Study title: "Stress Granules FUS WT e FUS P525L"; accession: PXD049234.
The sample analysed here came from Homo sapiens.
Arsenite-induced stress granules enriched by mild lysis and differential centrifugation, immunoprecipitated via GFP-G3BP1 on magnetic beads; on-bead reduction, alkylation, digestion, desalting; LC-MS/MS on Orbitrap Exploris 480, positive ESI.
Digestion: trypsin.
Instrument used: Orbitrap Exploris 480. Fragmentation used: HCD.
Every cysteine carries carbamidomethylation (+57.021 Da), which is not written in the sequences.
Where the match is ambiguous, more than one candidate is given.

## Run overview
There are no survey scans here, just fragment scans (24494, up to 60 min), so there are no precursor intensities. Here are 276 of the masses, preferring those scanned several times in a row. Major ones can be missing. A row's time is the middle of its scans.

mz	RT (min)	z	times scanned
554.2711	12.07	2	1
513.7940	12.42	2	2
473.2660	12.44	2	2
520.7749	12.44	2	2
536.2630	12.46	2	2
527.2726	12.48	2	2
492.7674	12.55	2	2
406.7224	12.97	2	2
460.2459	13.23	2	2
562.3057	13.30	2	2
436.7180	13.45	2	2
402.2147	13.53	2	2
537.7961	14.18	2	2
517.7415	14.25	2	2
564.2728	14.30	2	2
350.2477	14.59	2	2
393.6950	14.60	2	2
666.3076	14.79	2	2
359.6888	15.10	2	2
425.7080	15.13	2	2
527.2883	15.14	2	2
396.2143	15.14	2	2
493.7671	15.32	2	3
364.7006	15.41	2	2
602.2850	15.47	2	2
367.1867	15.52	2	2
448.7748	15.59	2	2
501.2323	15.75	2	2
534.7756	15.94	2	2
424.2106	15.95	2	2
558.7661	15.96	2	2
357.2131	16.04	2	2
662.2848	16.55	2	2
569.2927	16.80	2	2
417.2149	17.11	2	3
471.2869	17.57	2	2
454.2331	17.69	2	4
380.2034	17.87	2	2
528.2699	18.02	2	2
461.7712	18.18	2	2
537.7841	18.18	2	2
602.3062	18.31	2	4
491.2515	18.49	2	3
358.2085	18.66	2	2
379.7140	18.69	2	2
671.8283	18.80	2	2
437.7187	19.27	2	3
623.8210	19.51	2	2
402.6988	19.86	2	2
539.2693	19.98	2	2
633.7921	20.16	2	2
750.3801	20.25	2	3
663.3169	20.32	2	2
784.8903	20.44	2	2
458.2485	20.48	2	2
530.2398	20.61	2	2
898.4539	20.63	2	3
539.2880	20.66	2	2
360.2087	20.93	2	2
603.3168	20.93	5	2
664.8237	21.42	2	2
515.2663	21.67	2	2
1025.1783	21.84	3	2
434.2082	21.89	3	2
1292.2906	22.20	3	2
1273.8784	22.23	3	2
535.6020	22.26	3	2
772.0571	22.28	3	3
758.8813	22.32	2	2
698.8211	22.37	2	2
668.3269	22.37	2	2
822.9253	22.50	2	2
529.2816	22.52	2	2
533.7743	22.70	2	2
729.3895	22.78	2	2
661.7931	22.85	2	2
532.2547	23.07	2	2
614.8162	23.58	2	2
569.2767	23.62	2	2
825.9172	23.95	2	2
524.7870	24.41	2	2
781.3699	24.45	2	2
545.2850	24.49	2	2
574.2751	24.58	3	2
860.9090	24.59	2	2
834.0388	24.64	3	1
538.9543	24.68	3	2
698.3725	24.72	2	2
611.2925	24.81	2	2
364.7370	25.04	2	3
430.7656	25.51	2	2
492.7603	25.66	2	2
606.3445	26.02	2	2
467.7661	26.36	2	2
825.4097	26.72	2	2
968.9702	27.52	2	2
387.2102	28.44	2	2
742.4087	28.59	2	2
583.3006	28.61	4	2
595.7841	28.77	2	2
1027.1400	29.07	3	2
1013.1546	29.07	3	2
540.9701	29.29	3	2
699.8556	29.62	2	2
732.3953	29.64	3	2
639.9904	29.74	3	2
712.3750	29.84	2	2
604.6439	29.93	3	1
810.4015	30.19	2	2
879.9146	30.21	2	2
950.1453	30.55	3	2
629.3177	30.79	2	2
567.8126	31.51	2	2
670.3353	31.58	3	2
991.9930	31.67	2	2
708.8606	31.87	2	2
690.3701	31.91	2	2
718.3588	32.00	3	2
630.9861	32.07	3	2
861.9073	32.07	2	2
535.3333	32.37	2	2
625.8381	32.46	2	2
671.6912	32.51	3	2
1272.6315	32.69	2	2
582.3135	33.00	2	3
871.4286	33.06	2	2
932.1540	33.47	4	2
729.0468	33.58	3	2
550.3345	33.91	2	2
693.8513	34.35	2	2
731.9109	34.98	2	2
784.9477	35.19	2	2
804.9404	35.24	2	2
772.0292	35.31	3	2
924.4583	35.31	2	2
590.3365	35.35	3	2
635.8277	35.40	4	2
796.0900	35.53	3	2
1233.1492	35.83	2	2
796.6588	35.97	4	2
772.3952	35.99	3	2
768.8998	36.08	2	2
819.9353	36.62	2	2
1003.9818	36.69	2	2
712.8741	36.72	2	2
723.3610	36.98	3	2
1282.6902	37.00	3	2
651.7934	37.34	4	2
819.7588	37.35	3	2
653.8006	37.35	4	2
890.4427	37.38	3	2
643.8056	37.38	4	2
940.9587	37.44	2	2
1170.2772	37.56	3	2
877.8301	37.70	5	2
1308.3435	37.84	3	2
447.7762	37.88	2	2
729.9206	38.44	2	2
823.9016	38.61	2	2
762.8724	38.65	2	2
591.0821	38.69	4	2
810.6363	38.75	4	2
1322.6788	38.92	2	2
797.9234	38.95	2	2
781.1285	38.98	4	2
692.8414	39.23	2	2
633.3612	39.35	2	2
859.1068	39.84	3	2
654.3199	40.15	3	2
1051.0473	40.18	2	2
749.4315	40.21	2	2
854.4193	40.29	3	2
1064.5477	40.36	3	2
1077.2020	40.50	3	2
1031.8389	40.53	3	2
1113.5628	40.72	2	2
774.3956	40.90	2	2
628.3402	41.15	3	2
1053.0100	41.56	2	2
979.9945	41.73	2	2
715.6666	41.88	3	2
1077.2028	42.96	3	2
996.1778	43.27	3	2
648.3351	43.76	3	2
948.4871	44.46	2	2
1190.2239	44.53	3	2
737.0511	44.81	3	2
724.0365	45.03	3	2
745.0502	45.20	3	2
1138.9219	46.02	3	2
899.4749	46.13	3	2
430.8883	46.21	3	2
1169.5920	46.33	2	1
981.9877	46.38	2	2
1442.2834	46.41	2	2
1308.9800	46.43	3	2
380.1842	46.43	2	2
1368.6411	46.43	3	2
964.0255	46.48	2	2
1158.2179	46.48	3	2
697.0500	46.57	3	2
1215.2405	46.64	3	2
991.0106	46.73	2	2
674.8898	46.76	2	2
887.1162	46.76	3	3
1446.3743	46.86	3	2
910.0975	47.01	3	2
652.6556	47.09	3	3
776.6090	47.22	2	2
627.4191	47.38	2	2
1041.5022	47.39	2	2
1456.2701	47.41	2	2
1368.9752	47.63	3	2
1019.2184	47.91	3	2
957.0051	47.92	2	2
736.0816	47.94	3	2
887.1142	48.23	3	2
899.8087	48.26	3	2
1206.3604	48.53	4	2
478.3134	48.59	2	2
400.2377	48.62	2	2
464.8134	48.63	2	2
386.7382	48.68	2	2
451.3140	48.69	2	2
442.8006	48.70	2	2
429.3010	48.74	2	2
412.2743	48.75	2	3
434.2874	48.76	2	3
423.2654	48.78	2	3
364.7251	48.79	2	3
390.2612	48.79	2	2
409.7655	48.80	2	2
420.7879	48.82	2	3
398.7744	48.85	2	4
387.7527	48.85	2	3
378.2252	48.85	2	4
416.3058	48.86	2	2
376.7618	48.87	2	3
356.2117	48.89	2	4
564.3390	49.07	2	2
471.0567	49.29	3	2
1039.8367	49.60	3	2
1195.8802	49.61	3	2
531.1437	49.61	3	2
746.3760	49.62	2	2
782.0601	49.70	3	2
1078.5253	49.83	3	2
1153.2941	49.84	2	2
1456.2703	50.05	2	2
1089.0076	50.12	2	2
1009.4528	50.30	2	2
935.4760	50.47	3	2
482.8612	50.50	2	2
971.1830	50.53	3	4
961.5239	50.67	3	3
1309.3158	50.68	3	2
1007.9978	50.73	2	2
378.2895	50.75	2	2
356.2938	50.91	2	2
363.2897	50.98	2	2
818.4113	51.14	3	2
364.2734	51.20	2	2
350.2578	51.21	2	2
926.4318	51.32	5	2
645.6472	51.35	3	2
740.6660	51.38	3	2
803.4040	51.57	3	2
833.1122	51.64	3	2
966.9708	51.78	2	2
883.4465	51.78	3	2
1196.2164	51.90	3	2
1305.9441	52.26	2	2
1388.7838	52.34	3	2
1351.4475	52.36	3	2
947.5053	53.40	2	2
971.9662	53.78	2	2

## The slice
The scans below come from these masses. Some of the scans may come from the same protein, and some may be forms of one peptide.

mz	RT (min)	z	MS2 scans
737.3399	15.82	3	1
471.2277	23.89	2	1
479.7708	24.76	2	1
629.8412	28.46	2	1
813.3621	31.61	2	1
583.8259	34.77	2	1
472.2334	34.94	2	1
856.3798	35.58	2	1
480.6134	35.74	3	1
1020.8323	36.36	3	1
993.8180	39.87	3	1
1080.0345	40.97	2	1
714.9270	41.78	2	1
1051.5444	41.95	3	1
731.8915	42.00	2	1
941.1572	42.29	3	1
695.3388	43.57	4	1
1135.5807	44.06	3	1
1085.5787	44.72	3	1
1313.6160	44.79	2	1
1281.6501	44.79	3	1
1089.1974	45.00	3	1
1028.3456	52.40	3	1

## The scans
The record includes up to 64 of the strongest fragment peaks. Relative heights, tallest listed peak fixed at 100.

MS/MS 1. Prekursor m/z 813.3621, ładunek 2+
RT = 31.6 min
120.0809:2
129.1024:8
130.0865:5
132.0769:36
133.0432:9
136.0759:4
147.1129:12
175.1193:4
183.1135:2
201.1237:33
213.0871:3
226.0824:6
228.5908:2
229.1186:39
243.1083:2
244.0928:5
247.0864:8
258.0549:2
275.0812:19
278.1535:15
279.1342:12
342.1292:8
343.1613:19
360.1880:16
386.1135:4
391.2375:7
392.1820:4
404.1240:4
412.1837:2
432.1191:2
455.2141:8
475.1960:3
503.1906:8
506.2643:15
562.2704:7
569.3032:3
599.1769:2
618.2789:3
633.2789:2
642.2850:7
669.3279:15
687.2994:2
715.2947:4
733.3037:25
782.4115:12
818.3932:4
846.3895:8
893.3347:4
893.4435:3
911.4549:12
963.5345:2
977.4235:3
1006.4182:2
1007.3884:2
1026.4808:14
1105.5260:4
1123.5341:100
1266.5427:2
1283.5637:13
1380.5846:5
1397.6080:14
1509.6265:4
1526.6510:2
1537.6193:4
Best match: VENCPDELYDIMK (99%)
From: Tyrosine-protein kinase Lyn (LYN, P07948)
Ion assignments: y_1 at 147.1129, y_2 at 278.1535, y_3 at 391.2375, y_4 at 506.2643, y_5 at 669.3279, y_6 at 782.4115, y_7 at 911.4549, y_8 at 1026.4808, y_9 at 1123.5341, y_9(2+) at 562.2704, y_10 at 1283.5637, y_10(2+) at 642.2850, y_11 at 1397.6080, y_12 at 1526.6510, b_2 at 229.1186, b_3 at 343.1613, b_4 at 503.1906, y_1-18 at 129.1024, y_1-17 at 130.0865, y_7-18 at 893.4435, y_9-18 at 1105.5260, y_10-17 at 1266.5427, y_10-18(2+) at 633.2789, y_11-17 at 1380.5846, y_12-17 at 1509.6265, a_2 at 201.1237, a_4 at 475.1960, PD internal at 213.0871, EN-18 internal at 226.0824, EN internal at 244.0928, NC-28 internal at 247.0864, NC internal at 275.0812, PDE internal at 342.1292, ENC-18 internal at 386.1135, LYD internal at 392.1820, ENC internal at 404.1240, PDEL internal at 455.2141, PDELY internal at 618.2789, PDELYD internal at 733.3037, immonium C(cam) at 133.0432, immonium Y at 136.0759

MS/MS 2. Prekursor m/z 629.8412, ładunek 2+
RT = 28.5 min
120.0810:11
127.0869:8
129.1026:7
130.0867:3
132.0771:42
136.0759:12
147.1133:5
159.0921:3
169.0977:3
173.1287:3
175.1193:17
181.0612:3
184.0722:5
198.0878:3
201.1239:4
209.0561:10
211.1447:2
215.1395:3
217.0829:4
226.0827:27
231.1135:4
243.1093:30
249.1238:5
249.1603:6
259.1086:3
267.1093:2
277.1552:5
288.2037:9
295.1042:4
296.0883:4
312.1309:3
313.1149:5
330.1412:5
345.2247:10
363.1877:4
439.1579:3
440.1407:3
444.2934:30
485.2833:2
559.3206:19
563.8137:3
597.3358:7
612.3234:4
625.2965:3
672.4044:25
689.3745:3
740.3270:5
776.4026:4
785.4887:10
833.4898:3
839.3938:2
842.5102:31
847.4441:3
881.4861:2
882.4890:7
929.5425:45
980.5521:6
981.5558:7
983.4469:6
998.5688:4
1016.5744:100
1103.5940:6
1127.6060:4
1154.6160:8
Best match: NQSSGLLDVGLR (99%)
From: C2 domain-containing protein 3 (C2CD3, Q4AC94)
Ion assignments: y_1 at 175.1193, y_2 at 288.2037, y_3 at 345.2247, y_4 at 444.2934, y_5 at 559.3206, y_6 at 672.4044, y_7 at 785.4887, y_8 at 842.5102, y_9 at 929.5425, y_10 at 1016.5744, b_2 at 243.1093, b_3 at 330.1412, y_10-18 at 998.5688, y_11-17 at 1127.6060, y_11-18(2+) at 563.8137, b_2-17 at 226.0827, b_3-18 at 312.1309, b_3-17 at 313.1149

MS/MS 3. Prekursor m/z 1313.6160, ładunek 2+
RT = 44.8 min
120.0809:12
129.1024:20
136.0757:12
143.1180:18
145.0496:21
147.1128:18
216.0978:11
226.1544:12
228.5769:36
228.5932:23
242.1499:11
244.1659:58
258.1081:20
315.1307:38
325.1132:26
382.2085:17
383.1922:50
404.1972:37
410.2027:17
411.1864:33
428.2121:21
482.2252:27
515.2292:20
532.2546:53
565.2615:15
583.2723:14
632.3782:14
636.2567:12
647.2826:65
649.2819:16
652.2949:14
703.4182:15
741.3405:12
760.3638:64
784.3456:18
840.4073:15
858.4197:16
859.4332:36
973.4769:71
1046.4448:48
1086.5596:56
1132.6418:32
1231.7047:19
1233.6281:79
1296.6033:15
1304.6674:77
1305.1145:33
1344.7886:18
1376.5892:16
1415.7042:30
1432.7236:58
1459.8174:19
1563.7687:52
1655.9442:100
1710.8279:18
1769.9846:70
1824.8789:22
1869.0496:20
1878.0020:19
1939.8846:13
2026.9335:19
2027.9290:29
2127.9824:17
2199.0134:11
Best match: QEGIATSDNFMQAFLNVLDQCPK (99%)
From: Eukaryotic translation initiation factor 4 gamma 2 (EIF4G2, P78344)
Ion assignments: y_1 at 147.1128, y_2 at 244.1659, y_3 at 404.1972, y_4 at 532.2546, y_5 at 647.2826, y_6 at 760.3638, y_7 at 859.4332, y_8 at 973.4769, y_9 at 1086.5596, y_10 at 1233.6281, y_11 at 1304.6674, y_12 at 1432.7236, y_13 at 1563.7687, y_14 at 1710.8279, y_15 at 1824.8789, y_16 at 1939.8846, y_17 at 2026.9335, y_18 at 2127.9824, y_19 at 2199.0134, b_2 at 258.1081, b_3 at 315.1307, b_4 at 428.2121, y_1-18 at 129.1024, y_2-18 at 226.1544, y_4-17 at 515.2292, y_12-17 at 1415.7042, b_4-18 at 410.2027, b_4-17 at 411.1864, b_5-17 at 482.2252, b_6-17 at 583.2723, b_8-18 at 784.3456, b_10-17 at 1046.4448, b_13-17 at 1376.5892, precursor-17(2+) at 1305.1145, GIA internal at 242.1499, immonium F at 120.0809, y_17 M+1 at 2027.9290

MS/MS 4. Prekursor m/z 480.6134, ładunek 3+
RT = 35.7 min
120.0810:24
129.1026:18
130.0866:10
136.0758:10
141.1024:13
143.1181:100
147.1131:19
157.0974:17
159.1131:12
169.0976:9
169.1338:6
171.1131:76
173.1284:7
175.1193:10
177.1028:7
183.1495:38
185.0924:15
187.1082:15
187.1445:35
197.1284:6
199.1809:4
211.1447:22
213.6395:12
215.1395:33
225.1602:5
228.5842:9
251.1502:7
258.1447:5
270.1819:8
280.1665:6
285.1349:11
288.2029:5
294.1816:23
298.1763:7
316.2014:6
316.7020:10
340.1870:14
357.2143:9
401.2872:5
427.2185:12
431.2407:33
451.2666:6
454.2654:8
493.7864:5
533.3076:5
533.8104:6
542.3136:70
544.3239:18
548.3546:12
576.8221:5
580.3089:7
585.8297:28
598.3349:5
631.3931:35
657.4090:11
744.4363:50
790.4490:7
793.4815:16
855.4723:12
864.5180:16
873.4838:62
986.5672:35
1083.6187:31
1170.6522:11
Best match: VAVSPLESLIHFK (99%)
From: C2 domain-containing protein 3 (C2CD3, Q4AC94)
Ion assignments: y_1 at 147.1131, y_2 at 294.1816, y_3 at 431.2407, y_4 at 544.3239, y_5 at 657.4090, y_6 at 744.4363, y_7 at 873.4838, y_8 at 986.5672, y_8(2+) at 493.7864, y_9 at 1083.6187, y_9(2+) at 542.3136, y_10 at 1170.6522, y_10(2+) at 585.8297, b_2 at 171.1131, b_3 at 270.1819, b_4 at 357.2143, b_5 at 454.2654, y_1-18 at 129.1026, y_1-17 at 130.0866, y_7-18 at 855.4723, y_9-18(2+) at 533.3076, y_10-18(2+) at 576.8221, a_2 at 143.1181, SP-28 internal at 157.0974, VS-28 internal at 159.1131, VS-18 internal at 169.0976, PL-28 internal at 183.1495, SP internal at 185.0924, VS internal at 187.1082, PL internal at 211.1447, IH internal at 251.1502, AVS internal at 258.1447, SPL-18 internal at 280.1665, HF internal at 285.1349, SPL internal at 298.1763, PLE internal at 340.1870, SPLE internal at 427.2185, SLIH internal at 451.2666, immonium F at 120.0810, y_9-18(2+) M+1 at 533.8104

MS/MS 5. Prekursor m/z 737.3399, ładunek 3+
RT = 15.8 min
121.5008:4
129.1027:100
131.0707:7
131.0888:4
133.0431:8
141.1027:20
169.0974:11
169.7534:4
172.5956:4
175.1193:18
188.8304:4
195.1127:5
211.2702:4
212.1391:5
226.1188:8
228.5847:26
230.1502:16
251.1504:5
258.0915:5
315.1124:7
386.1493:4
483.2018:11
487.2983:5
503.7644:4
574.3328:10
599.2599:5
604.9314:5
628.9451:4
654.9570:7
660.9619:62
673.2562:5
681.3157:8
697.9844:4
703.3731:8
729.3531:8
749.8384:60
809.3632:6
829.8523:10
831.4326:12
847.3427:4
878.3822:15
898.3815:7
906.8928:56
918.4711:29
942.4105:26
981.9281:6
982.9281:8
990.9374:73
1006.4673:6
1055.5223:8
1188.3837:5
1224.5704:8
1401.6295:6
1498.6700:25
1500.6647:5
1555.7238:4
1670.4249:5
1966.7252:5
Best match: TKPAGPCPGCEHSQESAQLR (99%)
From: Kinesin-like protein KIFC3 (KIFC3, Q9BVG8)
Ion assignments: y_1 at 175.1193, y_4 at 487.2983, y_5 at 574.3328, y_6 at 703.3731, y_7 at 831.4326, y_8 at 918.4711, y_9 at 1055.5223, y_12 at 1401.6295, y_13 at 1498.6700, y_13(2+) at 749.8384, y_14(2+) at 829.8523, y_15(2+) at 878.3822, y_16(2+) at 906.8928, y_17(2+) at 942.4105, y_18(2+) at 990.9374, y_18(3+) at 660.9619, b_2 at 230.1502, y_16-17(2+) at 898.3815, y_18-18(2+) at 981.9281, b_2-18 at 212.1391, PA-28 internal at 141.1027, PA internal at 169.0974, PAG internal at 226.1188, PC internal at 258.0915, GPC internal at 315.1124, AGPC internal at 386.1493, PAGPC internal at 483.2018, immonium C(cam) at 133.0431

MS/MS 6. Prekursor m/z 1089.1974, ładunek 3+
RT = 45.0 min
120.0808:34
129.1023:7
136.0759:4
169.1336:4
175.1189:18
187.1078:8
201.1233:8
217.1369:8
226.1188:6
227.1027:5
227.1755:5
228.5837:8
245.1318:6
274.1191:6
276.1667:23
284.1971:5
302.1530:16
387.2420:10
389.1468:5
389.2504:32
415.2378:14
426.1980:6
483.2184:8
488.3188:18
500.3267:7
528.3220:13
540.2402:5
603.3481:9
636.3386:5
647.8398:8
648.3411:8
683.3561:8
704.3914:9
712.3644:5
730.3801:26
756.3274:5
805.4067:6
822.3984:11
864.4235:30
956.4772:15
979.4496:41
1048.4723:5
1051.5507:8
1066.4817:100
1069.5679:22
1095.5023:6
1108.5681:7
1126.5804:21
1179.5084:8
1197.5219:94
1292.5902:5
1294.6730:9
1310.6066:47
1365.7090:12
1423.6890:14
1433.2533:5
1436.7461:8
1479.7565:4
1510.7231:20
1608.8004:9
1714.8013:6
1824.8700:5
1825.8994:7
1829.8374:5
Best match: LMGLLSDPELGPAAADGFSLLMSDCTDVLTR (99%)
From: MMS19 nucleotide excision repair protein homolog (MMS19, Q96T76)
Ion assignments: y_1 at 175.1189, y_2 at 276.1667, y_3 at 389.2504, y_4 at 488.3188, y_5 at 603.3481, y_6 at 704.3914, y_7 at 864.4235, y_8 at 979.4496, y_9 at 1066.4817, y_10 at 1197.5219, y_11 at 1310.6066, y_12 at 1423.6890, y_13 at 1510.7231, y_15 at 1714.8013, y_16 at 1829.8374, b_2 at 245.1318, b_3 at 302.1530, b_4 at 415.2378, b_5 at 528.3220, b_7 at 730.3801, b_9 at 956.4772, b_10 at 1069.5679, b_11 at 1126.5804, b_13 at 1294.6730, b_14 at 1365.7090, b_15 at 1436.7461, b_17 at 1608.8004, y_9-18 at 1048.4723, y_10-18 at 1179.5084, y_11-18 at 1292.5902, b_7-18 at 712.3644, b_10-18 at 1051.5507, b_11-18 at 1108.5681, b_19-18 at 1824.8700, a_2 at 217.1369, a_4 at 387.2420, a_5 at 500.3267, LS internal at 201.1233, GPA internal at 226.1188, PE internal at 227.1027, LL internal at 227.1755, GLL internal at 284.1971, PAAAD internal at 426.1980, PAAADG internal at 483.2184, immonium F at 120.0808

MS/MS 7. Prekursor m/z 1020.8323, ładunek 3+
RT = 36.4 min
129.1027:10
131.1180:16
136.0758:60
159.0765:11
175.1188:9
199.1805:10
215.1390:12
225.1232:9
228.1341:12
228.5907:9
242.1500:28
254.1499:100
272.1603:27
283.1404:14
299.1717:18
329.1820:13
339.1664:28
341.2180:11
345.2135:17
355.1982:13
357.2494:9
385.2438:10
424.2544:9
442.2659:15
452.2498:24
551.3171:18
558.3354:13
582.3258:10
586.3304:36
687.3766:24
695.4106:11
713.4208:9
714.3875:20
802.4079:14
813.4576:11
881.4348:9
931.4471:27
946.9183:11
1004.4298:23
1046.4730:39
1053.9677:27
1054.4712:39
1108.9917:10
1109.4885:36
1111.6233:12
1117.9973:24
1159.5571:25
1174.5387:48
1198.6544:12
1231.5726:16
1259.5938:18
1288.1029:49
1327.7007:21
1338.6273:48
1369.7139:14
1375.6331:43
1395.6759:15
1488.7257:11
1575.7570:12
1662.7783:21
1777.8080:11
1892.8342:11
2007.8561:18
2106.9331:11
Best match: ASLLTGGLLQVDDDSSLSEIDEDEGRPTK (99%)
From: Ankyrin repeat domain-containing protein 26 (ANKRD26, Q9UPS8)
Ion assignments: y_3 at 345.2135, y_5 at 558.3354, y_6 at 687.3766, y_7 at 802.4079, y_8 at 931.4471, y_9 at 1046.4730, y_10 at 1159.5571, y_12 at 1375.6331, y_13 at 1488.7257, y_14 at 1575.7570, y_15 at 1662.7783, y_16 at 1777.8080, y_17 at 1892.8342, y_17(2+) at 946.9183, y_18 at 2007.8561, y_18(2+) at 1004.4298, y_19 at 2106.9331, y_19(2+) at 1053.9677, y_20(2+) at 1117.9973, y_21(2+) at 1174.5387, y_23(2+) at 1259.5938, y_24(2+) at 1288.1029, y_25(2+) at 1338.6273, b_2 at 159.0765, b_3 at 272.1603, b_4 at 385.2438, b_8 at 713.4208, y_1-18 at 129.1027, y_20-18(2+) at 1108.9917, y_20-17(2+) at 1109.4885, b_3-18 at 254.1499, b_7-18 at 582.3258, b_8-18 at 695.4106, a_4 at 357.2494, LT internal at 215.1390, QV internal at 228.1341, LQ internal at 242.1500, LTGG internal at 329.1820, LQV internal at 341.2180, y_19(2+) M+1 at 1054.4712

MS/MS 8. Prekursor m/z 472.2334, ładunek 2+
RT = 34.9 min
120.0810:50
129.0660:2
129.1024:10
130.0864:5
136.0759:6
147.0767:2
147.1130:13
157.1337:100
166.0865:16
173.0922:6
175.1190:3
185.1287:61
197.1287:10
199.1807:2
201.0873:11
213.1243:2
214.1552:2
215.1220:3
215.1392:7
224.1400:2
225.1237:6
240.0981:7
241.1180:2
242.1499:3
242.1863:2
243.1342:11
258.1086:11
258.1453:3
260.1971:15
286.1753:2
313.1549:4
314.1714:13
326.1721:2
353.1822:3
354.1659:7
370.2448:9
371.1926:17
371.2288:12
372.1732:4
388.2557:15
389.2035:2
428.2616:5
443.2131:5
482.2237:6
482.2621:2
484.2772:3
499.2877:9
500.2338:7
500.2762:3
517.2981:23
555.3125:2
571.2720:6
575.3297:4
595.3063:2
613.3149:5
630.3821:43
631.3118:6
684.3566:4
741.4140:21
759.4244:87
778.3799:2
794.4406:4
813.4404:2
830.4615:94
Best match: KEELMFF (25%)
From: Destrin (DSTN, P60981), if the peptide is right
Ion assignments: y_1 at 166.0865, y_2 at 313.1549, b_2 at 258.1453, b_4 at 500.2762, b_5 at 631.3118, b_6 at 778.3799, b_2-17 at 241.1180, b_4-18 at 482.2621, immonium F at 120.0810

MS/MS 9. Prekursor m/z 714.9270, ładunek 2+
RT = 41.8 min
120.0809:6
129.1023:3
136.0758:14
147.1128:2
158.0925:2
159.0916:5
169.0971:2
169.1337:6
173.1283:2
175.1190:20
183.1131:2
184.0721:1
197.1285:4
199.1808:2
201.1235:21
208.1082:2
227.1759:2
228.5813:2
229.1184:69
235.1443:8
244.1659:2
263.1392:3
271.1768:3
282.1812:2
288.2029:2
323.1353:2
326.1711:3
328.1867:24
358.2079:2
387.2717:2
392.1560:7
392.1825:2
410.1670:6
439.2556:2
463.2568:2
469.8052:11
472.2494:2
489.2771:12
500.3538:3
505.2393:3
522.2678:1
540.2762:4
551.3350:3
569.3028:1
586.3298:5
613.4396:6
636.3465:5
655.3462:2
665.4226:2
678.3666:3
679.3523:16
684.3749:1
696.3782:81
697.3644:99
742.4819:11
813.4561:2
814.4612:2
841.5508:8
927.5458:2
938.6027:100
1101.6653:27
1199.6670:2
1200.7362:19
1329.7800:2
Best match: VEVYPVELLLVR (95%)
From: Ubiquitin carboxyl-terminal hydrolase 11 (USP11, P51784)
Ion assignments: y_1 at 175.1190, y_3 at 387.2717, y_4 at 500.3538, y_5 at 613.4396, y_6 at 742.4819, y_7 at 841.5508, y_8 at 938.6027, y_8(2+) at 469.8052, y_9 at 1101.6653, y_9(2+) at 551.3350, y_10 at 1200.7362, y_11 at 1329.7800, b_2 at 229.1184, b_3 at 328.1867, y_1-17 at 158.0925, a_2 at 201.1235, PV-28 internal at 169.1337, PV internal at 197.1285, LL-28 internal at 199.1808, LL internal at 227.1759, VY-28 internal at 235.1443, VY internal at 263.1392, PVE internal at 326.1711, EVY internal at 392.1825, PVEL internal at 439.2556, PVELLL internal at 665.4226, immonium Y at 136.0758

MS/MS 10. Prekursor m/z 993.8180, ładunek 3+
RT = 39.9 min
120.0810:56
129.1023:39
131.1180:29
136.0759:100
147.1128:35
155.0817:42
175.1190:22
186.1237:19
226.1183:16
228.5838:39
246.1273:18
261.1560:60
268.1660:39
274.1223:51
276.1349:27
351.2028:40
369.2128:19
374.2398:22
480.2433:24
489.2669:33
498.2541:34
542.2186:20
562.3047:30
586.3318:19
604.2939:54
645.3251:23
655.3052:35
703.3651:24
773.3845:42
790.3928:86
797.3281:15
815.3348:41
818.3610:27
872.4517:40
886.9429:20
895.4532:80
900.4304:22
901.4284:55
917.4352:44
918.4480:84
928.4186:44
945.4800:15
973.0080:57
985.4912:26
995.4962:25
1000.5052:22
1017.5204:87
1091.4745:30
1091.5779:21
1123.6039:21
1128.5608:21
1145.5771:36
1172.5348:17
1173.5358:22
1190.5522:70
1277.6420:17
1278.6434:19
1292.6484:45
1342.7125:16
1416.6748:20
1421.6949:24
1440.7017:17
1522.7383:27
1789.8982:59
Best match: LCPDGSGQLYVPGLTEFQVQSVDDINK (99%)
From: Kinesin-like protein KIFC3 (KIFC3, Q9BVG8)
Ion assignments: y_1 at 147.1128, y_2 at 261.1560, y_3 at 374.2398, y_4 at 489.2669, y_5 at 604.2939, y_6 at 703.3651, y_7 at 790.3928, y_8 at 918.4480, y_9 at 1017.5204, y_10 at 1145.5771, y_11 at 1292.6484, y_12 at 1421.6949, y_13 at 1522.7383, y_16 at 1789.8982, y_16(2+) at 895.4532, b_2 at 274.1223, b_8 at 815.3348, b_9 at 928.4186, b_10 at 1091.4745, b_11 at 1190.5522, y_1-18 at 129.1023, y_8-17 at 901.4284, y_10-17 at 1128.5608, y_16-17(2+) at 886.9429, b_8-18 at 797.3281, b_11-18 at 1172.5348, a_2 at 246.1273, a_9 at 900.4304, PG internal at 155.0817, PGL internal at 268.1660, FQ internal at 276.1349, PGLT internal at 369.2128, PGLTE internal at 498.2541, PDGSGQ internal at 542.2186, PGLTEF internal at 645.3251, immonium F at 120.0810, immonium Y at 136.0759, b_11-18 M+1 at 1173.5358

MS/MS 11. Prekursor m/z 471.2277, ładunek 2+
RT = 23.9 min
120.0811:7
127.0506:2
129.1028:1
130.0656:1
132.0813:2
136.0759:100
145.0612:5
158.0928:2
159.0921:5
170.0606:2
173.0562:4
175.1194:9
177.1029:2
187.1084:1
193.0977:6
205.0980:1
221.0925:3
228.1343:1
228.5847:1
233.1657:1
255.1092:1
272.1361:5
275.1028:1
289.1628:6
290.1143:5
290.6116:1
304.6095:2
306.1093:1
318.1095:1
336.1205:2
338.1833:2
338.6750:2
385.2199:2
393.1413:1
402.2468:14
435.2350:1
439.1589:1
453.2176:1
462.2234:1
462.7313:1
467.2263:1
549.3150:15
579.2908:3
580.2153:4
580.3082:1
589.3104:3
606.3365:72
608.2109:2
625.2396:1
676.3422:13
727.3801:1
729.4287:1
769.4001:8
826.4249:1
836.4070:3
Best match: not identified

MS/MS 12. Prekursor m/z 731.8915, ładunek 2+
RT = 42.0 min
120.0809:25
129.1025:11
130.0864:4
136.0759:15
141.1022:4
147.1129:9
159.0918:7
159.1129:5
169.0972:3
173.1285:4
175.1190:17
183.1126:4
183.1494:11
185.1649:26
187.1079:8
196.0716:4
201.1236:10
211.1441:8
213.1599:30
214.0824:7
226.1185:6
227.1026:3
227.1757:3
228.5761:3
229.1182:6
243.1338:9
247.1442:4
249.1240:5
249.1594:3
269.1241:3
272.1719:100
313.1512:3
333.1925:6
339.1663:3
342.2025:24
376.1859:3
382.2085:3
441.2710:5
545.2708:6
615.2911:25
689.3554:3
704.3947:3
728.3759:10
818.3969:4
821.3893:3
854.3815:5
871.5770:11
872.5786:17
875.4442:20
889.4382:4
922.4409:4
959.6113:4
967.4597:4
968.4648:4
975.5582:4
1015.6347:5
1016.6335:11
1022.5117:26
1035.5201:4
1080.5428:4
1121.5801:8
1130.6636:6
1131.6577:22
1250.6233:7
Best match: VLEVFFIPMDPR (99%)
From: Ubiquitin carboxyl-terminal hydrolase 11 (USP11, P51784)
Ion assignments: y_1 at 175.1190, y_2 at 272.1719, y_5 at 615.2911, y_6 at 728.3759, y_7 at 875.4442, y_8 at 1022.5117, y_9 at 1121.5801, y_10 at 1250.6233, b_2 at 213.1599, b_3 at 342.2025, b_4 at 441.2710, a_2 at 185.1649, IP-28 internal at 183.1494, EV-28 internal at 201.1236, IP internal at 211.1441, EV internal at 229.1182, LE internal at 243.1338, VF internal at 247.1442, EVF internal at 376.1859, immonium F at 120.0809

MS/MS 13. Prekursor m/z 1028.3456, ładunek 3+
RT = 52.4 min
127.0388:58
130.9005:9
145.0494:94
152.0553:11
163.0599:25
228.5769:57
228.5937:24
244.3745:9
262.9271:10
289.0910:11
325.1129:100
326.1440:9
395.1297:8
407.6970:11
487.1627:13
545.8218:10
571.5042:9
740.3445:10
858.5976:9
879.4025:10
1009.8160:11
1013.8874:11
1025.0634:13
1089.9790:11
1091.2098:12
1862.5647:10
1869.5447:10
Best match: no reliable match

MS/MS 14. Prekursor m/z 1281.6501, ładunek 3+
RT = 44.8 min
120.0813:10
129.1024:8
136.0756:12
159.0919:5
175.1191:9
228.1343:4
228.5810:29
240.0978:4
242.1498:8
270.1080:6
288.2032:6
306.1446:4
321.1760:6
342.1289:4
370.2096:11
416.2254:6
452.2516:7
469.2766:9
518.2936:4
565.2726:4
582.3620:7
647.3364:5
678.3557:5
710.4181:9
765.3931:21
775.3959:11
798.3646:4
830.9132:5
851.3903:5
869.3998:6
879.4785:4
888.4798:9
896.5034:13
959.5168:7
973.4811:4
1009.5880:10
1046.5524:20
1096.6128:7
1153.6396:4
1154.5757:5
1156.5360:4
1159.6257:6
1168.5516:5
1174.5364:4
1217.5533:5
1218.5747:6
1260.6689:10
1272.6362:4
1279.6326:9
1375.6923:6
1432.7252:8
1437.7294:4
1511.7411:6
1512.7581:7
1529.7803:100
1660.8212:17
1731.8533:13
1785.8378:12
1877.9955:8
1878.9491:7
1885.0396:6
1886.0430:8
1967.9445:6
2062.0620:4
Best match: LQQVLQWLSGPGEEQLASFAMPGDTLSALQETELR (99%)
From: Rho guanine nucleotide exchange factor 40 (ARHGEF40, Q8TER5)
Ion assignments: y_1 at 175.1191, y_2 at 288.2032, y_4 at 518.2936, y_5 at 647.3364, y_6 at 775.3959, y_7 at 888.4798, y_8 at 959.5168, y_9 at 1046.5524, y_10 at 1159.6257, y_11 at 1260.6689, y_12 at 1375.6923, y_13 at 1432.7252, y_14 at 1529.7803, y_14(2+) at 765.3931, y_15 at 1660.8212, y_15(2+) at 830.9132, y_16 at 1731.8533, y_17 at 1878.9491, b_2 at 242.1498, b_3 at 370.2096, b_4 at 469.2766, b_5 at 582.3620, b_6 at 710.4181, b_7 at 896.5034, b_8 at 1009.5880, b_9 at 1096.6128, b_10 at 1153.6396, b_17 at 1877.9955, y_14-17 at 1512.7581, b_4-17 at 452.2516, b_7-17 at 879.4785, QV internal at 228.1343, PGD internal at 270.1080, ASF internal at 306.1446, immonium F at 120.0813, immonium W at 159.0919

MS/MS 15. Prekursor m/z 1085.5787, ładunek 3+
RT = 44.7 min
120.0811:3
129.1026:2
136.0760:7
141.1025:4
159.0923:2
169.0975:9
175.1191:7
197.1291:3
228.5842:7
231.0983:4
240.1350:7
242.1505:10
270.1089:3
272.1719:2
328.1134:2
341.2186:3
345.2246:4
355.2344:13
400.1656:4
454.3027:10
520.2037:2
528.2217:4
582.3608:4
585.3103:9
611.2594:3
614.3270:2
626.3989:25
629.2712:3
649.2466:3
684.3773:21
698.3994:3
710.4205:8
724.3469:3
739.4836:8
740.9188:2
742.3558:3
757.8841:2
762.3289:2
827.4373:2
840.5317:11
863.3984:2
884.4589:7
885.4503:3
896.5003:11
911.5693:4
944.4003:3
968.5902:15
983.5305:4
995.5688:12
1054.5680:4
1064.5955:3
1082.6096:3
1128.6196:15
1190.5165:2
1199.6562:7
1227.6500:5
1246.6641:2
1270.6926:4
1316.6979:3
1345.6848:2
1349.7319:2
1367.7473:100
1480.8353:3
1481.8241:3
Best match: AAVLVQQWVSYADTELIPAACGATLPALGLR (99%)
From: Valine--tRNA ligase (VARS1, P26640)
Ion assignments: y_1 at 175.1191, y_3 at 345.2246, y_6 at 626.3989, y_7 at 739.4836, y_8 at 840.5317, y_9 at 911.5693, y_10 at 968.5902, y_11 at 1128.6196, y_12 at 1199.6562, y_13 at 1270.6926, y_14 at 1367.7473, y_14(2+) at 684.3773, y_15 at 1480.8353, y_15(2+) at 740.9188, b_3 at 242.1505, b_4 at 355.2344, b_5 at 454.3027, b_6 at 582.3608, b_7 at 710.4205, b_8 at 896.5003, b_9 at 995.5688, b_10 at 1082.6096, b_12 at 1316.6979, y_14-18 at 1349.7319, b_10-18 at 1064.5955, b_11-18 at 1227.6500, PA-28 internal at 141.1025, PA internal at 169.0975, TE internal at 231.0983, PAA internal at 240.1350, LVQ internal at 341.2186, PAAC internal at 400.1656, PAACGA internal at 528.2217, immonium Y at 136.0760, immonium W at 159.0923

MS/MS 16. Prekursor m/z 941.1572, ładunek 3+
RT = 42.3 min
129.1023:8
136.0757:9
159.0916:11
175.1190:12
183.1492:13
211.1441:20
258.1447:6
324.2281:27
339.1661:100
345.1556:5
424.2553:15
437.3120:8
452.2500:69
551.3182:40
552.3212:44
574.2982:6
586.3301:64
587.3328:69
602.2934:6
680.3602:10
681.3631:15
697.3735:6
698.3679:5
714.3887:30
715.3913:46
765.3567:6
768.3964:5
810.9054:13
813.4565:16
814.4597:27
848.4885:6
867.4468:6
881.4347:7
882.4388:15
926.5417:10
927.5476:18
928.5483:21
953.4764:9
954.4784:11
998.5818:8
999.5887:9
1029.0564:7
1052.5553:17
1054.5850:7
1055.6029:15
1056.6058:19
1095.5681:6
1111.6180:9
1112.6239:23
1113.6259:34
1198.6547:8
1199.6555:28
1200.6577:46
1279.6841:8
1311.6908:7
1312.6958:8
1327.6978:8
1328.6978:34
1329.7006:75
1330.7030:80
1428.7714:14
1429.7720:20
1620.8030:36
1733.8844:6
Best match: SGITGWYPIILPEDGGLPHGLELMQK (90%)
From: C2 domain-containing protein 3 (C2CD3, Q4AC94)
Ion assignments: y_9 at 1052.5553, y_12 at 1279.6841, y_15 at 1620.8030, y_15(2+) at 810.9054, y_16 at 1733.8844, y_16(2+) at 867.4468, y_19(2+) at 1029.0564, b_3 at 258.1447, b_6 at 602.2934, b_7 at 765.3567, y_1-18 at 129.1023, y_24-17(2+) at 1330.7030, a_6 at 574.2982, immonium Y at 136.0757, immonium W at 159.0916

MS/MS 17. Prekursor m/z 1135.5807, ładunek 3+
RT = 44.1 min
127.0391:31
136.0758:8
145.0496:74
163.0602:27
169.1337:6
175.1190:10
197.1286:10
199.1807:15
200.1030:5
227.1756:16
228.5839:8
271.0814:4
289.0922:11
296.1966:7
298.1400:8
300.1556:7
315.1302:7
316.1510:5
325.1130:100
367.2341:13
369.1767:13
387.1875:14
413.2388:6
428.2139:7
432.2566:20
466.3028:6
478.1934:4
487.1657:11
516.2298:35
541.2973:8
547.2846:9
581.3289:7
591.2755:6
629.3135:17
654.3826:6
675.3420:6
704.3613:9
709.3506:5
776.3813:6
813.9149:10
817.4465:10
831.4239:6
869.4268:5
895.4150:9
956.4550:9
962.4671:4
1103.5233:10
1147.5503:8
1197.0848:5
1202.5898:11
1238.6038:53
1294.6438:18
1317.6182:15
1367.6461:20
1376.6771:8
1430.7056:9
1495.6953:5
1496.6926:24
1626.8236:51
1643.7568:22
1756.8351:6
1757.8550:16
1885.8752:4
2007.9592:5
Best match: LLLDAQYPVVAVDSYMPVIDVFSGHQN[+0.9840]GSLR (99%)
From: C2 domain-containing protein 3 (C2CD3, Q4AC94)
Ion assignments: y_1 at 175.1190, y_4 at 432.2566, y_5 at 547.2846, y_6 at 675.3420, y_8 at 869.4268, y_9 at 956.4550, y_10 at 1103.5233, y_11 at 1202.5898, y_12 at 1317.6182, y_13 at 1430.7056, y_15 at 1626.8236, y_15(2+) at 813.9149, y_16 at 1757.8550, y_18 at 2007.9592, y_24(2+) at 1294.6438, b_2 at 227.1756, b_6 at 654.3826, b_7 at 817.4465, a_2 at 199.1807, PVV internal at 296.1966, LDA internal at 300.1556, DAQ internal at 315.1302, PVVA internal at 367.2341, LLDA internal at 413.2388, LDAQ internal at 428.2139, PVVAV internal at 466.3028, DAQY internal at 478.1934, PVVAVD internal at 581.3289, immonium Y at 136.0758

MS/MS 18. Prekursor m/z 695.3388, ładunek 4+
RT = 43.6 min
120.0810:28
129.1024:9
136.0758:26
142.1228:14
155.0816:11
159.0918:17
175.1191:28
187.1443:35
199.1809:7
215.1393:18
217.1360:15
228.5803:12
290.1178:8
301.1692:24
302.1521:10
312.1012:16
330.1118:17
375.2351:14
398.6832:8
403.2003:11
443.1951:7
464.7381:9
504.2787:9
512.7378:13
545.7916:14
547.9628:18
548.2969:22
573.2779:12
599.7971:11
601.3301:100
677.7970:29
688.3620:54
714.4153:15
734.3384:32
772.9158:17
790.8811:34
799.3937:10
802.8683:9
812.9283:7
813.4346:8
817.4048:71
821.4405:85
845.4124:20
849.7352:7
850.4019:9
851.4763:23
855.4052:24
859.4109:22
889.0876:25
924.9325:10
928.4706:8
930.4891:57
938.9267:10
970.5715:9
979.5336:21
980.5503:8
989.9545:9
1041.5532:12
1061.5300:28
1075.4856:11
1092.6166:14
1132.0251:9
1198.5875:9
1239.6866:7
Best match: ITGMLLEIDNSELLHMLESPESLR with a calcium ion in place of two protons (+37.947 Da) (unlocalised) (90%)
From: Polyadenylate-binding protein 1 (PABPC1, P11940) (or a close relative)
Ion assignments: y_1 at 175.1191, y_3 at 375.2351, y_4 at 504.2787, y_5 at 601.3301, y_5(2+) at 301.1692, y_6 at 688.3620, y_7 at 817.4048, y_8 at 930.4891, y_9 at 1061.5300, y_10 at 1198.5875, y_10(2+) at 599.7971, y_18(2+) at 1075.4856, y_19(2+) at 1132.0251, y_22(3+) at 855.4052, y_23(3+) at 889.0876, b_2 at 215.1393, b_4 at 403.2003, b_15(2+) at 859.4109, b_16(2+) at 924.9325, y_7-18 at 799.3937, b_15-18(2+) at 850.4019, a_2 at 187.1443, TGM internal at 290.1178, GML internal at 302.1521

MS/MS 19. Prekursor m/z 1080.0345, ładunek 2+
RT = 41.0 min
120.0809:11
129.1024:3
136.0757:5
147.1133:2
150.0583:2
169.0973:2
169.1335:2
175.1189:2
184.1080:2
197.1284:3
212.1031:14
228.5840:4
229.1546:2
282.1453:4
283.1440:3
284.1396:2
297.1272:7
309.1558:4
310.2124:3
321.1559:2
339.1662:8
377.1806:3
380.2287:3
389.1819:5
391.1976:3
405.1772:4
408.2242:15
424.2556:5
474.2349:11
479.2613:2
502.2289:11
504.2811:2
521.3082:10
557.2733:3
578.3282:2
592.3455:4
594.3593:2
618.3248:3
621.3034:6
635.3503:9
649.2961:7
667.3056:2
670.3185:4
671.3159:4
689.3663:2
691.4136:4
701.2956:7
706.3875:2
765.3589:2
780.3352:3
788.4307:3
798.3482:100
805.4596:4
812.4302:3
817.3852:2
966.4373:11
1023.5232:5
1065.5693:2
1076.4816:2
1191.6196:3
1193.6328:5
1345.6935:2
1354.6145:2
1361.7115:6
Best match: AVPNPVINPYQPAPPSGYFM (99%)
From: Polyadenylate-binding protein 1 (PABPC1, P11940)
Ion assignments: y_1 at 150.0583, y_2 at 297.1272, y_6 at 701.2956, y_7 at 798.3482, y_9 at 966.4373, y_12 at 1354.6145, b_5 at 479.2613, b_6 at 578.3282, b_7 at 691.4136, b_8 at 805.4596, b_10 at 1065.5693, b_11 at 1193.6328, b_13 at 1361.7115, y_7-18 at 780.3352, y_10-18 at 1076.4816, b_8-17 at 788.4307, PA internal at 169.0973, VP-28 internal at 169.1335, PN-28 internal at 184.1080, VP internal at 197.1284, PN internal at 212.1031, PPS internal at 282.1453, PNP internal at 309.1558, PVI internal at 310.2124, PPSG internal at 339.1662, PYQ internal at 389.1819, PSGY internal at 405.1772, VPNP internal at 408.2242, NPVI internal at 424.2556, PPSGY internal at 502.2289, PNPVI internal at 521.3082, PYQPA internal at 557.2733, PNPVIN internal at 635.3503, PPSGYF internal at 649.2961, immonium F at 120.0809, immonium Y at 136.0757

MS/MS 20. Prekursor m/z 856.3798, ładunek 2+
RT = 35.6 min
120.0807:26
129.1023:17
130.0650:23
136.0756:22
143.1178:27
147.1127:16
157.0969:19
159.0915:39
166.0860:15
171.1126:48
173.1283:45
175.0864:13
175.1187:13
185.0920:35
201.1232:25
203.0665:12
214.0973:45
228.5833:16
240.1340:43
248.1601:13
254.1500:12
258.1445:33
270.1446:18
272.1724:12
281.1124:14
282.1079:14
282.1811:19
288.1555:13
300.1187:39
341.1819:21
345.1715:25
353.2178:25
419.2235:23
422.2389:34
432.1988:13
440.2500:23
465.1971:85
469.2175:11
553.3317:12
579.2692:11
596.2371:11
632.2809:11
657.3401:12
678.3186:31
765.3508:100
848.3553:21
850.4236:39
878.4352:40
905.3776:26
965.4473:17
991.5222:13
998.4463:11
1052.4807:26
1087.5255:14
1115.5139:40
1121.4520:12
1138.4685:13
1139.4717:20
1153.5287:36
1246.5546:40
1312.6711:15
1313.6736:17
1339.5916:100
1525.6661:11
Best match: WWGETSDGTLFCPR (99%)
From: C2 domain-containing protein 3 (C2CD3, Q4AC94)
Ion assignments: y_1 at 175.1187, y_2 at 272.1724, y_3 at 432.1988, y_4 at 579.2692, y_7 at 850.4236, y_8 at 965.4473, y_9 at 1052.4807, y_10 at 1153.5287, y_12 at 1339.5916, y_13 at 1525.6661, a_2 at 345.1715, immonium F at 120.0807, immonium W at 159.0915

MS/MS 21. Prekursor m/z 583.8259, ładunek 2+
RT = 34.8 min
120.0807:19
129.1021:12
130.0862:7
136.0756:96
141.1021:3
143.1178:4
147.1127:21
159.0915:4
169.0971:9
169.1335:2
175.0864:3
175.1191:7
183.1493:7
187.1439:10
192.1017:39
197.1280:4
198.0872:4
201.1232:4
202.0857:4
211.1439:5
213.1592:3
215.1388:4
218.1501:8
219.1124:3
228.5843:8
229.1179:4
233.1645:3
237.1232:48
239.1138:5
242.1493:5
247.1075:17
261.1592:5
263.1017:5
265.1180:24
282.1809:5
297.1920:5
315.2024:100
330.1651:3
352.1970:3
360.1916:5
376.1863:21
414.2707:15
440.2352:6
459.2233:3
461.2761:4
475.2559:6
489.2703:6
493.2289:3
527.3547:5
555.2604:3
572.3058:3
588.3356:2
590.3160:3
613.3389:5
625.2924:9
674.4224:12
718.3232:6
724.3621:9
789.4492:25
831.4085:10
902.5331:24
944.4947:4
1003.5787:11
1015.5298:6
Best match: YTLDFLVPAK (99%)
From: Rho guanine nucleotide exchange factor 40 (ARHGEF40, Q8TER5)
Ion assignments: y_1 at 147.1127, y_2 at 218.1501, y_3 at 315.2024, y_4 at 414.2707, y_5 at 527.3547, y_6 at 674.4224, y_7 at 789.4492, y_8 at 902.5331, y_9 at 1003.5787, b_2 at 265.1180, b_4 at 493.2289, y_1-18 at 129.1021, y_1-17 at 130.0862, y_2-17 at 201.1232, y_3-18 at 297.1920, b_2-18 at 247.1075, b_3-18 at 360.1916, a_2 at 237.1232, PA-28 internal at 141.1021, PA internal at 169.0971, VP-28 internal at 169.1335, TL-28 internal at 187.1439, VP internal at 197.1280, LV internal at 213.1592, TL internal at 215.1388, LD internal at 229.1179, FL-28 internal at 233.1645, FL internal at 261.1592, DF internal at 263.1017, TLD internal at 330.1651, LDF internal at 376.1863, DFLV internal at 475.2559, LDFL internal at 489.2703, immonium F at 120.0807, immonium Y at 136.0756

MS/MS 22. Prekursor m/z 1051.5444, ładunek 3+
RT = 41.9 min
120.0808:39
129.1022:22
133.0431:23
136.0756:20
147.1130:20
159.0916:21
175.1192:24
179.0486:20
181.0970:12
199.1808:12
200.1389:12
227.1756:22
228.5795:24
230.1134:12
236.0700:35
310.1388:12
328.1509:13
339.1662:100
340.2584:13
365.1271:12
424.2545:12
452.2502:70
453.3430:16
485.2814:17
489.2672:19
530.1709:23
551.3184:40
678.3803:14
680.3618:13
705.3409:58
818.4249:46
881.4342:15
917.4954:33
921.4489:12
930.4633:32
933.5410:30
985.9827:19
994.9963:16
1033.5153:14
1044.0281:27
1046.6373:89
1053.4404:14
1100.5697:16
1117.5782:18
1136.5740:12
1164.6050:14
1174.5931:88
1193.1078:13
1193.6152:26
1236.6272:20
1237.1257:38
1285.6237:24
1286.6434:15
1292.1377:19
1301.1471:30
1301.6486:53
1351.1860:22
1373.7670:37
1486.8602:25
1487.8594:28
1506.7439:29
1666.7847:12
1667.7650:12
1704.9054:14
Best match: LLILIHDDLPTELCGFQGAEVLSENDLK (99%)
From: Rho guanine nucleotide exchange factor 40 (ARHGEF40, Q8TER5)
Ion assignments: y_1 at 147.1130, y_4 at 489.2672, y_6 at 705.3409, y_7 at 818.4249, y_8 at 917.4954, y_10 at 1117.5782, y_11 at 1174.5931, y_14 at 1506.7439, y_15 at 1666.7847, b_2 at 227.1756, b_3 at 340.2584, b_4 at 453.3430, b_8 at 933.5410, b_12 at 1373.7670, b_13 at 1486.8602, y_1-18 at 129.1022, y_12-17 at 1285.6237, y_16-18(2+) at 881.4342, b_12-18(2+) at 678.3803, a_2 at 199.1808, PTE-18 internal at 310.1388, PTE internal at 328.1509, CGF internal at 365.1271, immonium F at 120.0808, immonium C(cam) at 133.0431, b_13 M+1 at 1487.8594

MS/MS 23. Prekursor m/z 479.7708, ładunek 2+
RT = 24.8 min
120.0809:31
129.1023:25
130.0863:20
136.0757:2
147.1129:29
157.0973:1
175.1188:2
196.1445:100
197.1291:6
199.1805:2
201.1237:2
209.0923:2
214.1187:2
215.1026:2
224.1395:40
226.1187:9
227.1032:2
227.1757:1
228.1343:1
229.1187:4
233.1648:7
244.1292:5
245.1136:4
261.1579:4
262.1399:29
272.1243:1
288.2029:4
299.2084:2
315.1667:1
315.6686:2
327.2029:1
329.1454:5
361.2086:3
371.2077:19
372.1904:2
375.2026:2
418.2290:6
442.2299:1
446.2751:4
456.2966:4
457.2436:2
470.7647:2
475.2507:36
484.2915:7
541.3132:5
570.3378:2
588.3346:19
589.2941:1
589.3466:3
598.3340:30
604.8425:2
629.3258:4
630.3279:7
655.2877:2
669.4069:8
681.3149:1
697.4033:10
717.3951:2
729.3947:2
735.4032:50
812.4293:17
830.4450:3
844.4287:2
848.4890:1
Best match: KANVNAVDK (85%)
From: Ankyrin repeat domain-containing protein 26 (ANKRD26, Q9UPS8)
Ion assignments: y_1 at 147.1129, y_2 at 262.1399, y_3 at 361.2086, y_8 at 830.4450, b_6 at 598.3340, b_7 at 697.4033, b_8 at 812.4293, y_1-18 at 129.1023, y_1-17 at 130.0863, y_2-18 at 244.1292, y_2-17 at 245.1136, a_6 at 570.3378, a_7 at 669.4069, precursor-18(2+) at 470.7647

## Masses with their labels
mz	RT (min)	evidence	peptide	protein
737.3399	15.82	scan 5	TKPAGPCPGCEHSQESAQLR	KIFC3
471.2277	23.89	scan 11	unlabelled	-
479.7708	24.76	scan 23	KANVNAVDK	ANKRD26
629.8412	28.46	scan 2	NQSSGLLDVGLR	C2CD3
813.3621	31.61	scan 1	VENCPDELYDIMK	LYN
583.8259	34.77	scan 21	YTLDFLVPAK	ARHGEF40
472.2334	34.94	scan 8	KEELMFF (only a guess)	DSTN, if the peptide is right
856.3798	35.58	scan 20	WWGETSDGTLFCPR	C2CD3
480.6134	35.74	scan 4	VAVSPLESLIHFK	C2CD3
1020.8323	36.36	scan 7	ASLLTGGLLQVDDDSSLSEIDEDEGRPTK	ANKRD26
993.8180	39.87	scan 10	LCPDGSGQLYVPGLTEFQVQSVDDINK	KIFC3
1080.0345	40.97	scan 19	AVPNPVINPYQPAPPSGYFM	PABPC1
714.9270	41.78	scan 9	VEVYPVELLLVR	USP11
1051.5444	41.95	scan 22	LLILIHDDLPTELCGFQGAEVLSENDLK	ARHGEF40
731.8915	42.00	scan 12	VLEVFFIPMDPR	USP11
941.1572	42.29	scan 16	SGITGWYPIILPEDGGLPHGLELMQK	C2CD3
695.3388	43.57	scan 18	ITGMLLEIDNSELLHMLESPESLR plus a calcium ion in place of two protons (+37.947 Da), site not determined	PABPC1 (or a close relative)
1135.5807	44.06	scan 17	LLLDAQYPVVAVDSYMPVIDVFSGHQN[+0.9840]GSLR	C2CD3
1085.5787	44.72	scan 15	AAVLVQQWVSYADTELIPAACGATLPALGLR	VARS1
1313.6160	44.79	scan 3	QEGIATSDNFMQAFLNVLDQCPK	EIF4G2
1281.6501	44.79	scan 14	LQQVLQWLSGPGEEQLASFAMPGDTLSALQETELR	ARHGEF40
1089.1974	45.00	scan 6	LMGLLSDPELGPAAADGFSLLMSDCTDVLTR	MMS19
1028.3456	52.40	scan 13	unlabelled	-

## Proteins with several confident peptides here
- Scans 2, 4, 16, 17 and 20: 5 peptides of C2 domain-containing protein 3 (C2CD3, Q4AC94). These scans cover residues 65-78, 918-948, 1169-1180, 1333-1358 and 1760-1772 of its 2353 residues.
- Scans 5 and 10: 2 peptides of Kinesin-like protein KIFC3 (KIFC3, Q9BVG8). These scans cover residues 162-181 and 598-624 of its 833 residues.
- Scans 7 and 23: 2 peptides of Ankyrin repeat domain-containing protein 26 (ANKRD26, Q9UPS8). These scans cover residues 202-210 and 637-665 of its 1710 residues.
- Scans 9 and 12: 2 peptides of Ubiquitin carboxyl-terminal hydrolase 11 (USP11, P51784). These scans cover residues 192-203 and 495-506 of its 963 residues.
- Scans 14, 21 and 22: 3 peptides of Rho guanine nucleotide exchange factor 40 (ARHGEF40, Q8TER5). These scans cover residues 47-56, 623-650 and 789-823 of its 1519 residues.
- Scans 18 and 19: 2 peptides of Polyadenylate-binding protein 1 (PABPC1, P11940). These scans cover residues 391-410 and 581-604 of its 636 residues. 1 of the peptides could also come from a close relative.